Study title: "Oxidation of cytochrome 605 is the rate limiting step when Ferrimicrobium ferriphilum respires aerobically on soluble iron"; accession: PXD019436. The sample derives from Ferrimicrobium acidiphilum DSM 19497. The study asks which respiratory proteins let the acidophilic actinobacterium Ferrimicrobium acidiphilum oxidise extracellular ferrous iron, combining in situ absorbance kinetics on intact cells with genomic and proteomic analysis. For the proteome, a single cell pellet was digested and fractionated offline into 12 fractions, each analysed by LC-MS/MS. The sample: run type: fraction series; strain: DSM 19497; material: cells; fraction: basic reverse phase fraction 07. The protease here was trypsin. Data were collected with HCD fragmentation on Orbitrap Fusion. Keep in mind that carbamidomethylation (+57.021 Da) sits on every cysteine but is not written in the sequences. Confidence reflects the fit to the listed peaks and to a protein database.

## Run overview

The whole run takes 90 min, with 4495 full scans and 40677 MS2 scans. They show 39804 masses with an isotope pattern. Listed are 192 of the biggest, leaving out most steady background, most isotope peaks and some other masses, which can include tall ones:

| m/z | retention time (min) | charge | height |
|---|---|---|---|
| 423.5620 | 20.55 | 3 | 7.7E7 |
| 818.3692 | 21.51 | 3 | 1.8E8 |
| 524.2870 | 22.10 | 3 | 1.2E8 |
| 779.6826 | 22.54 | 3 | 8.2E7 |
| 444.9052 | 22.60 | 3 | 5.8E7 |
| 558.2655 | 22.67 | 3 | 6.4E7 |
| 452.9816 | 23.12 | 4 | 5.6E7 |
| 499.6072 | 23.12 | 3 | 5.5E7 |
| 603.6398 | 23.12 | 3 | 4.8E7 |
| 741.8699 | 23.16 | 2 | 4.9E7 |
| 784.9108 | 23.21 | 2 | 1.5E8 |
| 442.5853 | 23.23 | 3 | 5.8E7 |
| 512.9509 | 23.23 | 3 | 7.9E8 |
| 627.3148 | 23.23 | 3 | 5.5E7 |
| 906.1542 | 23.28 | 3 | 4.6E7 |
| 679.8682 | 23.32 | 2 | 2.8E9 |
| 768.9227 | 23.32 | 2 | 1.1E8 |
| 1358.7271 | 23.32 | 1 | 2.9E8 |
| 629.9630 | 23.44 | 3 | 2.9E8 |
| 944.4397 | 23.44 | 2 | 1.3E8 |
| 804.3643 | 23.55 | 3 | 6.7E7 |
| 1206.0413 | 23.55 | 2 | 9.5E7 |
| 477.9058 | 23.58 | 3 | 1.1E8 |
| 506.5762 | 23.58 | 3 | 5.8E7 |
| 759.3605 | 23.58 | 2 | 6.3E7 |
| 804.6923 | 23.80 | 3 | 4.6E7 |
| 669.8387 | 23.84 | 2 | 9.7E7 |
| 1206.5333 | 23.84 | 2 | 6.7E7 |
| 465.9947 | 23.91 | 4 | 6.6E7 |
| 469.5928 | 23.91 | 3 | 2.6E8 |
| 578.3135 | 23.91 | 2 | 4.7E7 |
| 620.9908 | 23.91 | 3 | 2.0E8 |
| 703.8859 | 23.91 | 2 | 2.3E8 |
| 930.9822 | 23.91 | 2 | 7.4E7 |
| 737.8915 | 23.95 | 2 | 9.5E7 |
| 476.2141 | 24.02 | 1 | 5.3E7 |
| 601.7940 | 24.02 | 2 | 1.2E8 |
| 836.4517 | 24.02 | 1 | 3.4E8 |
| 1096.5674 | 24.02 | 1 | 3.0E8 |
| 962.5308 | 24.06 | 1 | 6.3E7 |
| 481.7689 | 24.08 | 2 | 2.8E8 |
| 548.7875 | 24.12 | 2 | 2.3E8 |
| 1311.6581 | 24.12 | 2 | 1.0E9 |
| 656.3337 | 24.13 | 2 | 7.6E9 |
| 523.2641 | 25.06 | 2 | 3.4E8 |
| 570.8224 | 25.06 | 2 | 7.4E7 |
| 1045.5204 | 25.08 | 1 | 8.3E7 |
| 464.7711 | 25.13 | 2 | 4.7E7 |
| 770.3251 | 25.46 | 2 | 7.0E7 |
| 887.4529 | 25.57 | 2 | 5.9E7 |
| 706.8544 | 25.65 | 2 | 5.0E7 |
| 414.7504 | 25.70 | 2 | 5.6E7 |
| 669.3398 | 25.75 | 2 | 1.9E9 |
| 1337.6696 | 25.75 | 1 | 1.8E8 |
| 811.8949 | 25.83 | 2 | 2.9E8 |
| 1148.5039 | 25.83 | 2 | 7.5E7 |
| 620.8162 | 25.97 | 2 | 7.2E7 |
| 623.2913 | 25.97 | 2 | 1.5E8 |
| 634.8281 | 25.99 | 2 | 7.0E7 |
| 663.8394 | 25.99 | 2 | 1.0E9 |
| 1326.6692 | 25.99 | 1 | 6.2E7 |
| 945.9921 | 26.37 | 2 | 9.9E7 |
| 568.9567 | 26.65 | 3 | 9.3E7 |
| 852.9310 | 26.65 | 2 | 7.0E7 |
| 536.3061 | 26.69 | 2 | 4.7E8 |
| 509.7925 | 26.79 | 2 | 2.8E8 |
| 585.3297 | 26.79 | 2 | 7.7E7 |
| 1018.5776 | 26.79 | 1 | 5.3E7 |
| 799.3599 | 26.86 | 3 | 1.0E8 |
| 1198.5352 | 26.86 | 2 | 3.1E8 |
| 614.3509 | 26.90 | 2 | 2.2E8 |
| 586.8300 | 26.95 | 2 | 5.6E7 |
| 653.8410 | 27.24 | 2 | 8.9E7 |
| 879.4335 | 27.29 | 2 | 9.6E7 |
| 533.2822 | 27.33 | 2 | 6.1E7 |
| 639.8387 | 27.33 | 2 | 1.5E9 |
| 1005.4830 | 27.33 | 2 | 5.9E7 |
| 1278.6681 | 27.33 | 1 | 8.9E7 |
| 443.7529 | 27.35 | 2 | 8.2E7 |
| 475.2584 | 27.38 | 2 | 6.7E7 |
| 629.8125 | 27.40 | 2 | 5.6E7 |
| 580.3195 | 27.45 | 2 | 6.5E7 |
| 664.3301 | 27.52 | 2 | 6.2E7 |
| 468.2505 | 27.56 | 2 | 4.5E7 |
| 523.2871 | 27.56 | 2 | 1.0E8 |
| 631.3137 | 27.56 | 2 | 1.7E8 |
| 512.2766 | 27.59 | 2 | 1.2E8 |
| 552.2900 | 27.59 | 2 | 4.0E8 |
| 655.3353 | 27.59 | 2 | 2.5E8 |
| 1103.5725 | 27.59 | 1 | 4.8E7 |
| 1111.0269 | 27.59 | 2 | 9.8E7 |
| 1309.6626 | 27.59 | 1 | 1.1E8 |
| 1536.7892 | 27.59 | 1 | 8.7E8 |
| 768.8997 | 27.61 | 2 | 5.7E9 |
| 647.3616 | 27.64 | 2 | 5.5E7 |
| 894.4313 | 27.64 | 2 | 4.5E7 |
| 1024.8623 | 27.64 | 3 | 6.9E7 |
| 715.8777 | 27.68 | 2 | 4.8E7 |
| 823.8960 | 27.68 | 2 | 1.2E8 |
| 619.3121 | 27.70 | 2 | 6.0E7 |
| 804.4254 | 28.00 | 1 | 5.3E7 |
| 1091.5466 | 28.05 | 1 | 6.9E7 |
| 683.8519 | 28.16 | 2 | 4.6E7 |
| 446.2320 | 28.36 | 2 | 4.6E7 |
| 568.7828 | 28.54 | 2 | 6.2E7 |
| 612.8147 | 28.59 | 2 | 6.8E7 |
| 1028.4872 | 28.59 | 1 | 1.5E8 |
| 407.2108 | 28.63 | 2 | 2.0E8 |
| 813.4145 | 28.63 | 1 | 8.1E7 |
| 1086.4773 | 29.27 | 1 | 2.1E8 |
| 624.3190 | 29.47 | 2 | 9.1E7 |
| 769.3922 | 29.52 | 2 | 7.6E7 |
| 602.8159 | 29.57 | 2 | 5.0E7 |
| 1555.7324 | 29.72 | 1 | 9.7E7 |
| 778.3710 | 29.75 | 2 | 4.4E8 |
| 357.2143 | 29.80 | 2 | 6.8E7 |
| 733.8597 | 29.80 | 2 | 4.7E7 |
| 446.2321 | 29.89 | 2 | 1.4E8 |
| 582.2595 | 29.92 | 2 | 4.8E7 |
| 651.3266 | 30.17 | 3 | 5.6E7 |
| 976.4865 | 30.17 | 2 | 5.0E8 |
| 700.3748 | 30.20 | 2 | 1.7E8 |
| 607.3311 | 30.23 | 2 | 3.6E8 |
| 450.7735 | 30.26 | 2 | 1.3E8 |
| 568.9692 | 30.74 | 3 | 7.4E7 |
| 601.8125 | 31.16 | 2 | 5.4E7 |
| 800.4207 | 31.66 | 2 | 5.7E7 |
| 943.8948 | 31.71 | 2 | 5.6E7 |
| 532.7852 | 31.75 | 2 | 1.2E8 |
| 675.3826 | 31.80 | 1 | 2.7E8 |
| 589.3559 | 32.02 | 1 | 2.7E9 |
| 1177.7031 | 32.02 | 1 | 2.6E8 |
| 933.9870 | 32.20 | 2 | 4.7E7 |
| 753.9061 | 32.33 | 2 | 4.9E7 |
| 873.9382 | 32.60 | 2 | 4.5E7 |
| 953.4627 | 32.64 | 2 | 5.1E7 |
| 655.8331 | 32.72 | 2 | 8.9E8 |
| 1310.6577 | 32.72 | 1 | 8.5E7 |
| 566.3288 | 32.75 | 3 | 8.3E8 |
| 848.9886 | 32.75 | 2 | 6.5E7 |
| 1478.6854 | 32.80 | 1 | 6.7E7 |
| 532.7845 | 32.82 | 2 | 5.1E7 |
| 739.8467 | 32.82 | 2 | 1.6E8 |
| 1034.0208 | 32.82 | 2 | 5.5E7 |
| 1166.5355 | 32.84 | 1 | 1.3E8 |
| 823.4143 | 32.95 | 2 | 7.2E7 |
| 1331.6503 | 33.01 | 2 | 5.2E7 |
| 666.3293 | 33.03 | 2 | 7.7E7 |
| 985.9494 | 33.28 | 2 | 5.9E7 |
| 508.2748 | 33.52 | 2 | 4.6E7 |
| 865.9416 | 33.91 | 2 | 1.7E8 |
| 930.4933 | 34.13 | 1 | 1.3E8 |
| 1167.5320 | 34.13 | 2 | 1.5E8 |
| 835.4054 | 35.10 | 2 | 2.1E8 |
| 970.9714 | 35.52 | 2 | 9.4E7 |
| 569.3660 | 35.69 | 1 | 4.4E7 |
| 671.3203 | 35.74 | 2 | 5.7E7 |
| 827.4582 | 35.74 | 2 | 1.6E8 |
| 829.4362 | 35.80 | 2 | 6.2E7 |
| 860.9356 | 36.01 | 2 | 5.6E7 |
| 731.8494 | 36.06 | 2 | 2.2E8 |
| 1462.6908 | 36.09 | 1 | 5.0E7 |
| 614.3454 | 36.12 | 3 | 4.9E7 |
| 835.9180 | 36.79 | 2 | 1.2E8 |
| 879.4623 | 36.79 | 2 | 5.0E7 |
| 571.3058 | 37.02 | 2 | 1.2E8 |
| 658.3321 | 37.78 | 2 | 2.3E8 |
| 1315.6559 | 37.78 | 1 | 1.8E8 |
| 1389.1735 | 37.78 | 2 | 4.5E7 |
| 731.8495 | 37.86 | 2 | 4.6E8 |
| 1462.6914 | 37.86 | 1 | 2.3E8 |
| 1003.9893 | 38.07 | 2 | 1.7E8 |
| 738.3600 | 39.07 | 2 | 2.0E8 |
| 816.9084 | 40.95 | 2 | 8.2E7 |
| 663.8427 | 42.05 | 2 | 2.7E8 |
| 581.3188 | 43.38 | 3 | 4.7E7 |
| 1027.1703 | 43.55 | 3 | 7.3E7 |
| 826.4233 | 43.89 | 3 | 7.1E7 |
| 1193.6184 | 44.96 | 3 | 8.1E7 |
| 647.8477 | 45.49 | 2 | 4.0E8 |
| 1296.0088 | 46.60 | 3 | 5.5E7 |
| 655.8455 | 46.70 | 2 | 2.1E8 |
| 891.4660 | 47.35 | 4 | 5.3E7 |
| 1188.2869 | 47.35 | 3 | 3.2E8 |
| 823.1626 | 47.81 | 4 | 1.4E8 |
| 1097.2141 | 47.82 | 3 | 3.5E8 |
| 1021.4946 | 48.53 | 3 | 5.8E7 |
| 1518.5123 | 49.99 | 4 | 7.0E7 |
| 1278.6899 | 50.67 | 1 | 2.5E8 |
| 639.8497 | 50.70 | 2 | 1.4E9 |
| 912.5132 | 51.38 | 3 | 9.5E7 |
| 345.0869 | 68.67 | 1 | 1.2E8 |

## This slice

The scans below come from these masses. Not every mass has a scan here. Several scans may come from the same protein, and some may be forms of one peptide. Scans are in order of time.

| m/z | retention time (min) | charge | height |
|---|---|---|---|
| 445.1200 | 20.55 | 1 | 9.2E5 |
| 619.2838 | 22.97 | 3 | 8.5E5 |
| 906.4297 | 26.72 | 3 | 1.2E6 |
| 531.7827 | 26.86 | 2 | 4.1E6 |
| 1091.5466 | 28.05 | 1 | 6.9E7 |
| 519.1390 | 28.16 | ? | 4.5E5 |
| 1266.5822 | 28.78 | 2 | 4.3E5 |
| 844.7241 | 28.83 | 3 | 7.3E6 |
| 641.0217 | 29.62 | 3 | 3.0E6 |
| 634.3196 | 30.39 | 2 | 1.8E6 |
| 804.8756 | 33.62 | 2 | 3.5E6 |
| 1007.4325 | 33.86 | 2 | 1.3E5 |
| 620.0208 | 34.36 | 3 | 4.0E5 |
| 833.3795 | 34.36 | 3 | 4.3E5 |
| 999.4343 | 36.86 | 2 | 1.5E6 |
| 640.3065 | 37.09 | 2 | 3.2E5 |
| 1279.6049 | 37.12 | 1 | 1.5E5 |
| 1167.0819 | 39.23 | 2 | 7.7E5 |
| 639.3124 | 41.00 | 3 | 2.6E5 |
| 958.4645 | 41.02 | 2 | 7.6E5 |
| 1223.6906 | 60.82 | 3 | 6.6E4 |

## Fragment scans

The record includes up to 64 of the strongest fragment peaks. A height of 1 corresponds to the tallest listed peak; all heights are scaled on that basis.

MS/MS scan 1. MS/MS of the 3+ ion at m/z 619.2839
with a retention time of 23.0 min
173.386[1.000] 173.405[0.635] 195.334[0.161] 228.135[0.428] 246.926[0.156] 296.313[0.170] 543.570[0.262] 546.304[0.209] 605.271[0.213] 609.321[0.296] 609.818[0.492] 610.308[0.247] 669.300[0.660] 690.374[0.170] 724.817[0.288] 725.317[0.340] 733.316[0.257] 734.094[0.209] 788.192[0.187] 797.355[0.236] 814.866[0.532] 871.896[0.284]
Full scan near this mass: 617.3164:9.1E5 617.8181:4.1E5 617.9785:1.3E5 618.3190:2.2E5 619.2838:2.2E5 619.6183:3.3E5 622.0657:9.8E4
What each peak is: 228.14 is b2 | 605.27 is y10(2+) | 669.30 is y12(2+) | 724.82 is y13-17(2+) | 725.32 is y13-17(2+) isotope | 733.32 is y13(2+) | 814.87 is y14(2+) | 871.90 is y15(2+)
Call: INYQGASGNENFNKYH [probable]
Protein: Leucine-binding protein domain-containing protein (FEAC_21700, A0A0D8FSZ8)

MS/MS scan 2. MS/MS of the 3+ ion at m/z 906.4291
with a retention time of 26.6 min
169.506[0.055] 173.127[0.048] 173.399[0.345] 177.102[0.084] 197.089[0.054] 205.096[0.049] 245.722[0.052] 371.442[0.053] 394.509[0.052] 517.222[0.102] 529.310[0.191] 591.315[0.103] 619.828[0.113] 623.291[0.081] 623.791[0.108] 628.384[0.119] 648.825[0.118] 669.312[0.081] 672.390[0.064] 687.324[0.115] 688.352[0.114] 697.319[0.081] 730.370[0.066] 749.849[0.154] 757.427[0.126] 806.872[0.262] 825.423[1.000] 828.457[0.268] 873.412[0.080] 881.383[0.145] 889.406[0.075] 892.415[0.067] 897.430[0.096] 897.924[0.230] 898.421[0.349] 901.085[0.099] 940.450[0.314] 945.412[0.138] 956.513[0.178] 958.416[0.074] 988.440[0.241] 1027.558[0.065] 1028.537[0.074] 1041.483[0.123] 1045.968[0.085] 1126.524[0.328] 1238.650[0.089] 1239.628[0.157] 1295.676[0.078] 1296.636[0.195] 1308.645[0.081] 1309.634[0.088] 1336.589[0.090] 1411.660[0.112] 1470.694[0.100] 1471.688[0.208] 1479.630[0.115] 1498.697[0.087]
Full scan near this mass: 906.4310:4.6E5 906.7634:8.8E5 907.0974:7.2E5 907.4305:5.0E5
What each peak is: 529.31 is y5 | 619.83 is y12(2+) | 628.38 is y6 | 757.43 is y7 | 828.46 is y8 | 881.38 is b17(2+) | 945.41 is b18(2+) | 956.51 is y9 | 958.42 is b9 | 1027.56 is y10 | 1238.65 is y12 | 1295.68 is y13 | 1479.63 is b14
Call: GKGCHFAAEVYDSGPNAQAEVGPVTR [probable]
Protein: Leucine-binding protein domain-containing protein (FEAC_21700, A0A0D8FSZ8)

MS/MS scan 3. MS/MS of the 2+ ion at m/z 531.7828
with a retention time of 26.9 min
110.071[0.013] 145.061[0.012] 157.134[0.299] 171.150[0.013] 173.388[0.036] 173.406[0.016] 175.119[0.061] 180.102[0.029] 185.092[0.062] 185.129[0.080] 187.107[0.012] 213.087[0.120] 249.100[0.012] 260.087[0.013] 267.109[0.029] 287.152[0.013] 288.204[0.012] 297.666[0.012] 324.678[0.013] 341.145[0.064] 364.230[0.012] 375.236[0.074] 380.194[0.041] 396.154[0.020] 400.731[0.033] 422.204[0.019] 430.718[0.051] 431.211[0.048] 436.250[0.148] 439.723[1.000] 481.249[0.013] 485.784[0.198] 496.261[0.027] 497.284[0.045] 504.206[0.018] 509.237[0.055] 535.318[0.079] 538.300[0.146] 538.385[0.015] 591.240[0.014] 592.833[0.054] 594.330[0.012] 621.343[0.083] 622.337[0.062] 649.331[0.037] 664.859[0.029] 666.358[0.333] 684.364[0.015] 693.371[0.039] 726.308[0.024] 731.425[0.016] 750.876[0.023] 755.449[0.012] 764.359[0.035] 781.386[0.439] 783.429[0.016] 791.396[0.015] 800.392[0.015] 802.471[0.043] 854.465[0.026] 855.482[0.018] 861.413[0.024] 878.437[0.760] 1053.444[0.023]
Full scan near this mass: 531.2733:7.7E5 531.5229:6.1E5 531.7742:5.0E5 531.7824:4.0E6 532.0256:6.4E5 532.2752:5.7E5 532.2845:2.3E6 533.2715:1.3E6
What each peak is: 157.13 is a2 | 175.12 is y1 | 185.09 is int PD-28 | 185.13 is b2 | 213.09 is int PD | 288.20 is y2 | 324.68 is y5-18(2+) | 341.15 is int PDQ | 375.24 is y3 | 430.72 is y7-18(2+) | 431.21 is y7-17(2+) | 439.72 is y7(2+) | 496.26 is y8(2+) | 504.21 is int PDQY | 538.30 is y4 | 591.24 is int PDQYS | 649.33 is y5-17 | 666.36 is y5 | 764.36 is y6-17 | 781.39 is y6 | 861.41 is y7-17 | 878.44 is y7
Call: ALPDQYSLR [secure]
Protein: DUF262 domain-containing protein (FEAC_28740, A0A0D8FQI6)

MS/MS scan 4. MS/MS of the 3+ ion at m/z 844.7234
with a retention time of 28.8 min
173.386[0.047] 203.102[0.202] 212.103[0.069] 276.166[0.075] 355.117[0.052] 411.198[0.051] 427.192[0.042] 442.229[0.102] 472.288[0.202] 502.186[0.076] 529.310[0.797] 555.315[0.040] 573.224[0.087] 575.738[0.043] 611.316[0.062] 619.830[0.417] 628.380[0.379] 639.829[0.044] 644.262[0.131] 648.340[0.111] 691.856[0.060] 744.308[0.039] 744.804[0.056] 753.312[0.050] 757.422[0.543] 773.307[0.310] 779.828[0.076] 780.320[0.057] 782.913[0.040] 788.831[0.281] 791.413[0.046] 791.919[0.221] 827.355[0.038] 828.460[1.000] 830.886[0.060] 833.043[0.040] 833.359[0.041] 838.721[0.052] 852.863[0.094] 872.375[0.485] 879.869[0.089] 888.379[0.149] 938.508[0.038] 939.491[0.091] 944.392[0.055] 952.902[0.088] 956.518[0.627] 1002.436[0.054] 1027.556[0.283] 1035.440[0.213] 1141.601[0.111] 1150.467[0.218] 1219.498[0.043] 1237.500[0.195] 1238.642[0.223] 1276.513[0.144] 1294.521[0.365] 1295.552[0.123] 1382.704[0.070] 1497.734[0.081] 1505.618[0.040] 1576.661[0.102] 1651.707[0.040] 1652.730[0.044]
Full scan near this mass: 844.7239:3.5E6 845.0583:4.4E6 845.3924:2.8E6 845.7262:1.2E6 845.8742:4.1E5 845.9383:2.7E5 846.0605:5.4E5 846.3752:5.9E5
Relative to scan 2, the neutral mass is about 185.12 Da lighter. Shared peaks include scan 2's y5, y6, y7, y8, y9, y10, y12 and y12(2+). Moved by the same mass, divided by the ion's charge: that scan's b9 to 773.31 (b7 here), b14 to 1294.52 (b12 here), b17(2+) to 788.83 (b15(2+) here), b18(2+) to 852.86 (b16(2+) here).
What each peak is: 212.10 is int PN | 276.17 is y2 | 355.12 is b3 | 411.20 is int PNAQ | 472.29 is y4 | 502.19 is b4 | 529.31 is y5 | 573.22 is b5 | 575.74 is b10(2+) | 611.32 is y12-17(2+) | 619.83 is y12(2+) | 628.38 is y6 | 639.83 is y13-17(2+) | 644.26 is b6 | 648.34 is y13(2+) | 691.86 is y14(2+) | 744.31 is b14-18(2+) | 744.80 is b14-17(2+) | 753.31 is b14(2+) | 757.42 is y7 | 773.31 is b7 | 779.83 is b15-18(2+) | 780.32 is b15-17(2+) | 788.83 is b15(2+) | 828.46 is y8 | 838.72 is p-18(3+) | 852.86 is b16(2+) | 872.38 is b8 | 879.87 is b17-17(2+) | 888.38 is b17(2+) | 938.51 is y9-18 | 939.49 is y9-17 | 944.39 is b18-17(2+) | 952.90 is b18(2+) | 956.52 is y9 | 1002.44 is b19(2+) | 1027.56 is y10 | 1035.44 is b9 | 1141.60 is y11 | 1150.47 is b10 | 1219.50 is b11-18 | 1237.50 is b11 | 1238.64 is y12 | 1276.51 is b12-18 | 1294.52 is b12 | 1382.70 is y14 | 1497.73 is y15 | 1505.62 is b14 | 1576.66 is b15
Call: GCHFAAEVYDSGPNAQAEVGPVTR [secure]
Protein: Leucine-binding protein domain-containing protein (FEAC_21700, A0A0D8FSZ8)

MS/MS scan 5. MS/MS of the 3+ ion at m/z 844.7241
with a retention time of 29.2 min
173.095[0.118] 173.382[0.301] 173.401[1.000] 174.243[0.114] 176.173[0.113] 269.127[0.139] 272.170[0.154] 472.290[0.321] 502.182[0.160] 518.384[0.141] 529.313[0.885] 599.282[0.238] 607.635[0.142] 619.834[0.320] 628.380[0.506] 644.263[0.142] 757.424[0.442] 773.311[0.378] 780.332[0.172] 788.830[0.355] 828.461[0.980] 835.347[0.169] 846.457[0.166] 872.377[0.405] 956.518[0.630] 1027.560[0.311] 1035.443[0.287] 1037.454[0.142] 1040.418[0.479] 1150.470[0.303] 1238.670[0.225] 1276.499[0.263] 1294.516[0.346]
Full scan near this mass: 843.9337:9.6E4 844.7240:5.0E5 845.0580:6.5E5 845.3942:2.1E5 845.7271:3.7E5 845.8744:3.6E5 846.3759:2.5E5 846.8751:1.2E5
Same precursor as scan 4 and at about the same time. Shared peaks include scan 4's y4, y5, y6, y7, y8, y9, y10 and y12(2+).
What each peak is: 269.13 is int GPN | 472.29 is y4 | 529.31 is y5 | 619.83 is y12(2+) | 628.38 is y6 | 644.26 is b6 | 757.42 is y7 | 773.31 is b7 | 788.83 is b15(2+) | 828.46 is y8 | 872.38 is b8 | 956.52 is y9 | 1027.56 is y10 | 1035.44 is b9 | 1150.47 is b10 | 1276.50 is b12-18 | 1294.52 is b12
Call: GCHFAAEVYDSGPNAQAEVGPVTR [secure]
Protein: Leucine-binding protein domain-containing protein (FEAC_21700, A0A0D8FSZ8)

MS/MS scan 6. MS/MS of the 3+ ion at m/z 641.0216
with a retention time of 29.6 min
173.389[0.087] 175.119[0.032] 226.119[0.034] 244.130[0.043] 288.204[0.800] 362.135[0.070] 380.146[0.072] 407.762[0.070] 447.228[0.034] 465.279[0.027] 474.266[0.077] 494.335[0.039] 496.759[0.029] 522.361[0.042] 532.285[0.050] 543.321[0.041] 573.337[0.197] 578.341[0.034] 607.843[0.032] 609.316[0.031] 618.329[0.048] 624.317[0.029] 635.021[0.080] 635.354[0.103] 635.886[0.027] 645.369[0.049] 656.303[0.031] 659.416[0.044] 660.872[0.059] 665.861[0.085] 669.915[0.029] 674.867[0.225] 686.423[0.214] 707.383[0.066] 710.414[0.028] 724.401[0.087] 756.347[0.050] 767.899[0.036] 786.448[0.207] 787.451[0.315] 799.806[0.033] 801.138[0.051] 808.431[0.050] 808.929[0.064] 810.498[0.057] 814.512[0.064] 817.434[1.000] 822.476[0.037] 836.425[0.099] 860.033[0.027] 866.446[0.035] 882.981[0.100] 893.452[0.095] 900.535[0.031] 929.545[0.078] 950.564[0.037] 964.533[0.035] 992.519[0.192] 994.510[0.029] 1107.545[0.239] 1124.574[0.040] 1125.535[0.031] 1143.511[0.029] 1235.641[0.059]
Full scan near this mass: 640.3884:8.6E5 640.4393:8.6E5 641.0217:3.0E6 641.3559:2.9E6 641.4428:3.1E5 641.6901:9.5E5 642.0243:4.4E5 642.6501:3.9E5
What each peak is: 175.12 is y1 | 244.13 is int DK | 288.20 is y2 | 407.76 is y7(2+) | 447.23 is b8(2+) | 465.28 is y8(2+) | 474.27 is y4 | 496.76 is b9(2+) | 543.32 is y10(2+) | 573.34 is y5 | 578.34 is b5 | 607.84 is y11(2+) | 609.32 is b11-18(2+) | 618.33 is b11(2+) | 635.02 is p-18(3+) | 635.35 is p-17(3+) | 665.86 is b12-18(2+) | 674.87 is b12(2+) | 686.42 is y6 | 707.38 is b6 | 724.40 is b13(2+) | 808.43 is b15-18(2+) | 808.93 is b15-18(2+) isotope | 814.51 is y7 | 817.43 is b15(2+) | 836.43 is b7 | 882.98 is y16(2+) | 893.45 is b8 | 929.55 is y8 | 992.52 is b9 | 1107.55 is b10 | 1235.64 is b11
Call: RPPVQEEGVDKLVADIR [secure]
Protein: DUF262 domain-containing protein (FEAC_28740, A0A0D8FQI6)

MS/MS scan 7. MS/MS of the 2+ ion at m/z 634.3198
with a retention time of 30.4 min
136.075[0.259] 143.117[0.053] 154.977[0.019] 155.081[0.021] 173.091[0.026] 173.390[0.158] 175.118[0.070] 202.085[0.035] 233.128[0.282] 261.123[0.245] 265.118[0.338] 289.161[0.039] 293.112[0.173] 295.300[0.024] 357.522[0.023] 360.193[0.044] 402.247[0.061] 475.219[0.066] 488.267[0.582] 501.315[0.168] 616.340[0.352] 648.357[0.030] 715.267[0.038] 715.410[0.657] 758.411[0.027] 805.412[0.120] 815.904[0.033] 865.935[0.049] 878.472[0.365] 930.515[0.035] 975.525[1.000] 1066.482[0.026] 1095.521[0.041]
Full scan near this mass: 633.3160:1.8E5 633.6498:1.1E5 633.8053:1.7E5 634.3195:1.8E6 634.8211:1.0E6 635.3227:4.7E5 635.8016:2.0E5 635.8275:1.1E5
What each peak is: 136.08 is Y immonium | 175.12 is y1 | 233.13 is int PY-28 | 261.12 is int PY | 265.12 is a2 | 289.16 is y2 | 293.11 is b2 | 360.19 is int PYV | 402.25 is y3 | 475.22 is int PYVD | 488.27 is y8(2+) | 501.32 is y4 | 616.34 is y5 | 715.41 is y6 | 878.47 is y7 | 975.53 is y8
Call: YEPYVDVINR [secure]
Protein: Uncharacterized protein (FEAC_28590, A0A0D8FT40)

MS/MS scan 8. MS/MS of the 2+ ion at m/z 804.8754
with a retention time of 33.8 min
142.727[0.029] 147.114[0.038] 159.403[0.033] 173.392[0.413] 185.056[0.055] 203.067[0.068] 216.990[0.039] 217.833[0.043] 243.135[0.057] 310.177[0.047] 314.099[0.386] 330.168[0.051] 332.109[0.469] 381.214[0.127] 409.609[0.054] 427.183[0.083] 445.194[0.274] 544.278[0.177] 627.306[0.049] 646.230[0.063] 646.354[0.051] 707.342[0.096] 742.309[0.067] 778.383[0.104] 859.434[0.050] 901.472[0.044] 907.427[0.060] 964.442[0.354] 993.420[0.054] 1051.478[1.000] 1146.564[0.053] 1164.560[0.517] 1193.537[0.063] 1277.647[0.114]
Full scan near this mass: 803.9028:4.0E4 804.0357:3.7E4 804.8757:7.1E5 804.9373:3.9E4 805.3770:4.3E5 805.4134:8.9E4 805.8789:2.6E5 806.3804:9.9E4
What each peak is: 147.11 is y1 | 185.06 is b2-18 | 203.07 is b2 | 243.14 is int EL | 310.18 is y2 | 314.10 is b3-18 | 330.17 is int SEL | 332.11 is b3 | 381.21 is y3 | 427.18 is b4-18 | 445.19 is b4 | 544.28 is y4 | 627.31 is b6-18 | 707.34 is y5 | 778.38 is y6 | 907.43 is y7 | 964.44 is y8 | 1051.48 is y9 | 1164.56 is y10 | 1277.65 is y11
Call: DSELLSGEAYYAYK [secure]
Protein: Leucine-binding protein domain-containing protein (FEAC_21700, A0A0D8FSZ8)

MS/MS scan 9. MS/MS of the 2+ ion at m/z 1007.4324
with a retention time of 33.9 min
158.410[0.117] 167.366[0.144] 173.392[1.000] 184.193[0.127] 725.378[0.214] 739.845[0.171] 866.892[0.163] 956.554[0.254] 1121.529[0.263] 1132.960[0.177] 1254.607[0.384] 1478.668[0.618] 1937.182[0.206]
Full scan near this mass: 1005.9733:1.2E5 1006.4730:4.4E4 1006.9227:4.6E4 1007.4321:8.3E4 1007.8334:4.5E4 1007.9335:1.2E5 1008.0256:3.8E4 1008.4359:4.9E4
What each peak is: 739.85 is y12(2+) | 1121.53 is y9 | 1478.67 is y12
Call: ETGM(+15.99)TPMEILCSESQER [uncertain]
Protein: Phosphoribosylformylglycinamidine synthase subunit PurL (purL, A0A0D8FVE9), if the peptide is right

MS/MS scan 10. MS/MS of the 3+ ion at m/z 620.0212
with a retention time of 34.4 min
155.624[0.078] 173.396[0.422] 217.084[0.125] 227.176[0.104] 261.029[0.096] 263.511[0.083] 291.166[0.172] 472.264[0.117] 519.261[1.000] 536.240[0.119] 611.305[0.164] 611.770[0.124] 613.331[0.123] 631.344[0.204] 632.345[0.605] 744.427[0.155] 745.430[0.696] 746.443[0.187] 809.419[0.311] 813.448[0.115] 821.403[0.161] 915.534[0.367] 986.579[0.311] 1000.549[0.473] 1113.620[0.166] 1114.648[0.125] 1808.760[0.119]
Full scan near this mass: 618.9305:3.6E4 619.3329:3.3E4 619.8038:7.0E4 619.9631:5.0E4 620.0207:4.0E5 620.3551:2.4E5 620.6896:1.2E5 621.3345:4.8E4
What each peak is: 227.18 is int IL | 291.17 is y3 | 472.26 is b10(2+) | 519.26 is y5 | 613.33 is b7-18 | 631.34 is b7 | 632.35 is y6 | 744.43 is b8 | 745.43 is y7 | 813.45 is y17-17(2+) | 915.53 is y9 | 986.58 is y10 | 1000.55 is b11 | 1113.62 is b12 | 1114.65 is y11
Call: SKGISGTIQAGILLPMSGK [secure]
Protein: Leucine-binding protein domain-containing protein (FEAC_21700, A0A0D8FSZ8)

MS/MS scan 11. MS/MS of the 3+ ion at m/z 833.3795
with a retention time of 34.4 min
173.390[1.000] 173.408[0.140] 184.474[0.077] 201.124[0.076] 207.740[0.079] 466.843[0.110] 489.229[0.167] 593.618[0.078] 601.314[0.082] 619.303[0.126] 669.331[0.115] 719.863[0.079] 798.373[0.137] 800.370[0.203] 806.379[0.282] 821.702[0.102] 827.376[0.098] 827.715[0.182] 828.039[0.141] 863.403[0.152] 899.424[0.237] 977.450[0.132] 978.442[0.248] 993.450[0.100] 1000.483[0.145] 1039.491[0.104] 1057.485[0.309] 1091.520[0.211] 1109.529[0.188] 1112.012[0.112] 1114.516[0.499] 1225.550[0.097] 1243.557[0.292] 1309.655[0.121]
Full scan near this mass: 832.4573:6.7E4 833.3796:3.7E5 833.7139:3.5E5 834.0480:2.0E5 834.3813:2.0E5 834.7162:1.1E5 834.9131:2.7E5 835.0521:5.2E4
What each peak is: 489.23 is b9-18(2+) | 619.30 is b11-18(2+) | 669.33 is y5 | 798.37 is y6 | 800.37 is b15(2+) | 827.38 is p-18(3+) | 827.72 is p-17(3+) | 863.40 is b8-17 | 899.42 is y7 | 977.45 is y17(2+) | 978.44 is b9-17 | 1000.48 is y8 | 1039.49 is y9-18 | 1057.49 is y9 | 1091.52 is b10-17 | 1112.01 is y20(2+) | 1114.52 is y10 | 1225.55 is y11-18 | 1243.56 is y11
Call: QFGPDHVVDLM(+15.99)EGGTTQ(+0.98)LDYMK [probable]
Protein: Leucine-binding protein domain-containing protein (FEAC_21700, A0A0D8FSZ8)

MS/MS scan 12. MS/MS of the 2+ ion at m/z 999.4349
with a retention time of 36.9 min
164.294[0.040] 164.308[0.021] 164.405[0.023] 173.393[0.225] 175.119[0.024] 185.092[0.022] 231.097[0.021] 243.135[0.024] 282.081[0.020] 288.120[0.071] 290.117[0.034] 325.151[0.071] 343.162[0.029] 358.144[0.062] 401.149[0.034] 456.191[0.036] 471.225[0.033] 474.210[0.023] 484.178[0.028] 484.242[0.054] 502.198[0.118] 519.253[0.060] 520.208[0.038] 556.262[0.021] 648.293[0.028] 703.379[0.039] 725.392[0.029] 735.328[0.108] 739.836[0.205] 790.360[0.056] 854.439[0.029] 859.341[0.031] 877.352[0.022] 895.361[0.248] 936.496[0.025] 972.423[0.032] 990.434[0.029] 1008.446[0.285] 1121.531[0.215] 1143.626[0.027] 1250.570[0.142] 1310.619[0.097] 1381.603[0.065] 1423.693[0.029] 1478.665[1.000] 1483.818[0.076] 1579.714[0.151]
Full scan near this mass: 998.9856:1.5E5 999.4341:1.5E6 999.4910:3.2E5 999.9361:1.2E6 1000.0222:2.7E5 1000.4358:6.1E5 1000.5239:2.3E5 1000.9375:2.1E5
What each peak is: 175.12 is y1 | 231.10 is b2 | 243.14 is int EI | 288.12 is b3 | 290.12 is int TGM | 358.14 is int PME | 401.15 is b4-18 | 471.23 is int PMEI | 502.20 is b5-18 | 519.25 is y4 | 520.21 is b5 | 648.29 is y5 | 735.33 is y6 | 739.84 is y12(2+) | 790.36 is y13(2+) | 859.34 is b8-18 | 877.35 is b8 | 895.36 is y7 | 972.42 is b9-18 | 990.43 is b9 | 1008.45 is y8 | 1121.53 is y9 | 1250.57 is y10 | 1381.60 is y11 | 1478.67 is y12 | 1579.71 is y13
Call: ETGMTPMEILCSESQER [secure]
Protein: Phosphoribosylformylglycinamidine synthase subunit PurL (purL, A0A0D8FVE9)

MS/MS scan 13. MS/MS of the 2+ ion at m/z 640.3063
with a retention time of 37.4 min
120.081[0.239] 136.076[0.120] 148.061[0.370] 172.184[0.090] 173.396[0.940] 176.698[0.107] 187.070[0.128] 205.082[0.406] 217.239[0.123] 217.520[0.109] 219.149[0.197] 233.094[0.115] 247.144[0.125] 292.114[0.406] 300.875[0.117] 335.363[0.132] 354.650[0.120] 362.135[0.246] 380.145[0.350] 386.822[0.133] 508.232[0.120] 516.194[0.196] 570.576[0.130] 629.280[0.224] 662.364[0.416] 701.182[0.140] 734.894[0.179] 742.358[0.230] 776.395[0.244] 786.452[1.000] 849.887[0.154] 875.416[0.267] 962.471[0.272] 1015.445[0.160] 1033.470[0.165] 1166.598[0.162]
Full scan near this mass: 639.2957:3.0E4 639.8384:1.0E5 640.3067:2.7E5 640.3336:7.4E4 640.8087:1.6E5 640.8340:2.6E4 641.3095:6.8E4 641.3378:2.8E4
What each peak is: 120.08 is F immonium | 148.06 is y1 | 187.07 is y2-18 | 205.08 is y2 | 219.15 is a2 | 247.14 is b2 | 292.11 is y3 | 516.19 is int PSDSE | 629.28 is int PSDSEL | 875.42 is b8 | 1033.47 is y10
Call: VFPSDSELLSGE [probable]
Protein: Leucine-binding protein domain-containing protein (FEAC_21700, A0A0D8FSZ8)

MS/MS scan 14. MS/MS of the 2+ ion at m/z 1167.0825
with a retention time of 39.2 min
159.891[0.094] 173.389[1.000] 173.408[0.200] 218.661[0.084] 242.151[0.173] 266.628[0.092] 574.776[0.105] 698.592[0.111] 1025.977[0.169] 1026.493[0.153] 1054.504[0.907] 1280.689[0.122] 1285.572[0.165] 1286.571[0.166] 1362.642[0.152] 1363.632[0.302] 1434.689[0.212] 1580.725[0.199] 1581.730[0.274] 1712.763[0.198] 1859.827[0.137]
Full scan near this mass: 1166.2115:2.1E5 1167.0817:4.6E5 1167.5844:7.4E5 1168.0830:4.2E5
What each peak is: 1054.50 is y9 | 1362.64 is y13 | 1580.73 is y15 | 1581.73 is y15 isotope
Call: LLGPQLMFAGGGHPTTAWYGMK [uncertain]
Protein: Prolipoprotein diacylglyceryl transferase (lgt, A0A0D8FWM8), if the peptide is right

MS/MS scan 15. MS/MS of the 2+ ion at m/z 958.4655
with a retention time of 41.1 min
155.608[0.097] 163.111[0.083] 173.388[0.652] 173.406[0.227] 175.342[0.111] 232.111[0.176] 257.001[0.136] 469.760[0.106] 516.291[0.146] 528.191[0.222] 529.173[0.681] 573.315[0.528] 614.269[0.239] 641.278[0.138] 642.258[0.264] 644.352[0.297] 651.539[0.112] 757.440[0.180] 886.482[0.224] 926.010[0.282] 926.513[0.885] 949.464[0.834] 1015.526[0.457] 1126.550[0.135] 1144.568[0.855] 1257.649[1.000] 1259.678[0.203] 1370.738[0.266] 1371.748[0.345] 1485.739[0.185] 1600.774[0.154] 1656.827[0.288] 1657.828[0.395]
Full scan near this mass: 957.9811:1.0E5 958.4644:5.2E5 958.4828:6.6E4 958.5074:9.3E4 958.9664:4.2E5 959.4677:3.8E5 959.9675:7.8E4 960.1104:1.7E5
What each peak is: 232.11 is a2 | 516.29 is y4 | 528.19 is b5-18 | 529.17 is b5-17 | 573.32 is y5 | 641.28 is b6-18 | 642.26 is b6-17 | 644.35 is y6 | 757.44 is y7 | 886.48 is y8 | 949.46 is p-18(2+) | 1015.53 is y9 | 1126.55 is y10-18 | 1144.57 is y10 | 1257.65 is y11 | 1370.74 is y12 | 1371.75 is y12 isotope | 1656.83 is y15 | 1657.83 is y15 isotope
Call: QMGNDILEEELAGPRPF [secure]
Protein: DUF262 domain-containing protein (FEAC_28740, A0A0D8FQI6)

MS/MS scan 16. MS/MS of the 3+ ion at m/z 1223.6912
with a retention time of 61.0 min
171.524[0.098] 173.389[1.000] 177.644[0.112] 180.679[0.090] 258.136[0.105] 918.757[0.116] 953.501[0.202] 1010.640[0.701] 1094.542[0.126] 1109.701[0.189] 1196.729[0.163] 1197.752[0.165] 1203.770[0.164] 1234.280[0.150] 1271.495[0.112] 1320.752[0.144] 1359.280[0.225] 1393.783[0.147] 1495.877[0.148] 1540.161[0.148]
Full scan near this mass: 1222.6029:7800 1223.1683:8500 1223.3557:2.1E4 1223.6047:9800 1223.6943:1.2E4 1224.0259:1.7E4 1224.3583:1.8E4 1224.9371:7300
What each peak is: 953.50 is b9 | 1010.64 is y10 | 1109.70 is y11 | 1196.73 is y12 | 1495.88 is y15
Call: TQPDAVEVLPGVLPDQITTVVDAISVPLIAGGLITR with an M+1 precursor [uncertain]
Protein: Glycerol-3-phosphate responsive antiterminator (FEAC_21430, A0A0D8FV75), if the peptide is right

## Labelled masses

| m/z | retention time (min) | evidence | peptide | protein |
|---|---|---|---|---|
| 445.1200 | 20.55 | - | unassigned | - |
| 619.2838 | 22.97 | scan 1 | INYQGASGNENFNKYH | Leucine-binding protein domain-containing protein (A0A0D8FSZ8) |
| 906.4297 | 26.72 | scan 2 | GKGCHFAAEVYDSGPNAQAEVGPVTR | Leucine-binding protein domain-containing protein (A0A0D8FSZ8) |
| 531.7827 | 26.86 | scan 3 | ALPDQYSLR | DUF262 domain-containing protein (A0A0D8FQI6) |
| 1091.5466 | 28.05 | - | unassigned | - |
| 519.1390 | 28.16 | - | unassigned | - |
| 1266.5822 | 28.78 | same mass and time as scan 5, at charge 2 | GCHFAAEVYDSGPNAQAEVGPVTR | Leucine-binding protein domain-containing protein (A0A0D8FSZ8) |
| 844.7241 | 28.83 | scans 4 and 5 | GCHFAAEVYDSGPNAQAEVGPVTR | Leucine-binding protein domain-containing protein (A0A0D8FSZ8) |
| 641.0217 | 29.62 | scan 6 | RPPVQEEGVDKLVADIR | DUF262 domain-containing protein (A0A0D8FQI6) |
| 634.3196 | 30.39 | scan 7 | YEPYVDVINR | Uncharacterized protein (A0A0D8FT40) |
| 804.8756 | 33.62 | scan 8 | DSELLSGEAYYAYK | Leucine-binding protein domain-containing protein (A0A0D8FSZ8) |
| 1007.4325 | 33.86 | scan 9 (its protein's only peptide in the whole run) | ETGM(+15.99)TPMEILCSESQER (uncertain) | purL, if the peptide is right (rests on one peptide) |
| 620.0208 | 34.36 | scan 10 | SKGISGTIQAGILLPMSGK | Leucine-binding protein domain-containing protein (A0A0D8FSZ8) |
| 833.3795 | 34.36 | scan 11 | QFGPDHVVDLM(+15.99)EGGTTQ(+0.98)LDYMK | Leucine-binding protein domain-containing protein (A0A0D8FSZ8) |
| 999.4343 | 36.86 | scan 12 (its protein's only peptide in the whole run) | ETGMTPMEILCSESQER | purL (rests on one peptide) |
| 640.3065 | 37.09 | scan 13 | VFPSDSELLSGE | Leucine-binding protein domain-containing protein (A0A0D8FSZ8) |
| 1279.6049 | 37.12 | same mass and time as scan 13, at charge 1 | VFPSDSELLSGE | Leucine-binding protein domain-containing protein (A0A0D8FSZ8) |
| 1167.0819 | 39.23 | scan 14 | LLGPQLMFAGGGHPTTAWYGMK (uncertain) | lgt, if the peptide is right |
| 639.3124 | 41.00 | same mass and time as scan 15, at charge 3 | QMGNDILEEELAGPRPF | DUF262 domain-containing protein (A0A0D8FQI6) |
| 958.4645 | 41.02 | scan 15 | QMGNDILEEELAGPRPF | DUF262 domain-containing protein (A0A0D8FQI6) |
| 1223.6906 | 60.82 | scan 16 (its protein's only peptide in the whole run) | TQPDAVEVLPGVLPDQITTVVDAISVPLIAGGLITR with an M+1 precursor (uncertain) | Glycerol-3-phosphate responsive antiterminator (A0A0D8FV75), if the peptide is right (rests on one peptide) |

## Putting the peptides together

- Scans 1, 2, 4, 5, 8, 10, 11 and 13: 7 peptides of Leucine-binding protein domain-containing protein (FEAC_21700, A0A0D8FSZ8). These scans cover residues 47-65, 138-159, 166-209 and 387-402 of its 434 residues.
- Scans 3, 6 and 15: 3 peptides of DUF262 domain-containing protein (FEAC_28740, A0A0D8FQI6). These scans cover residues 147-155, 285-301 and 693-709 of its 709 residues.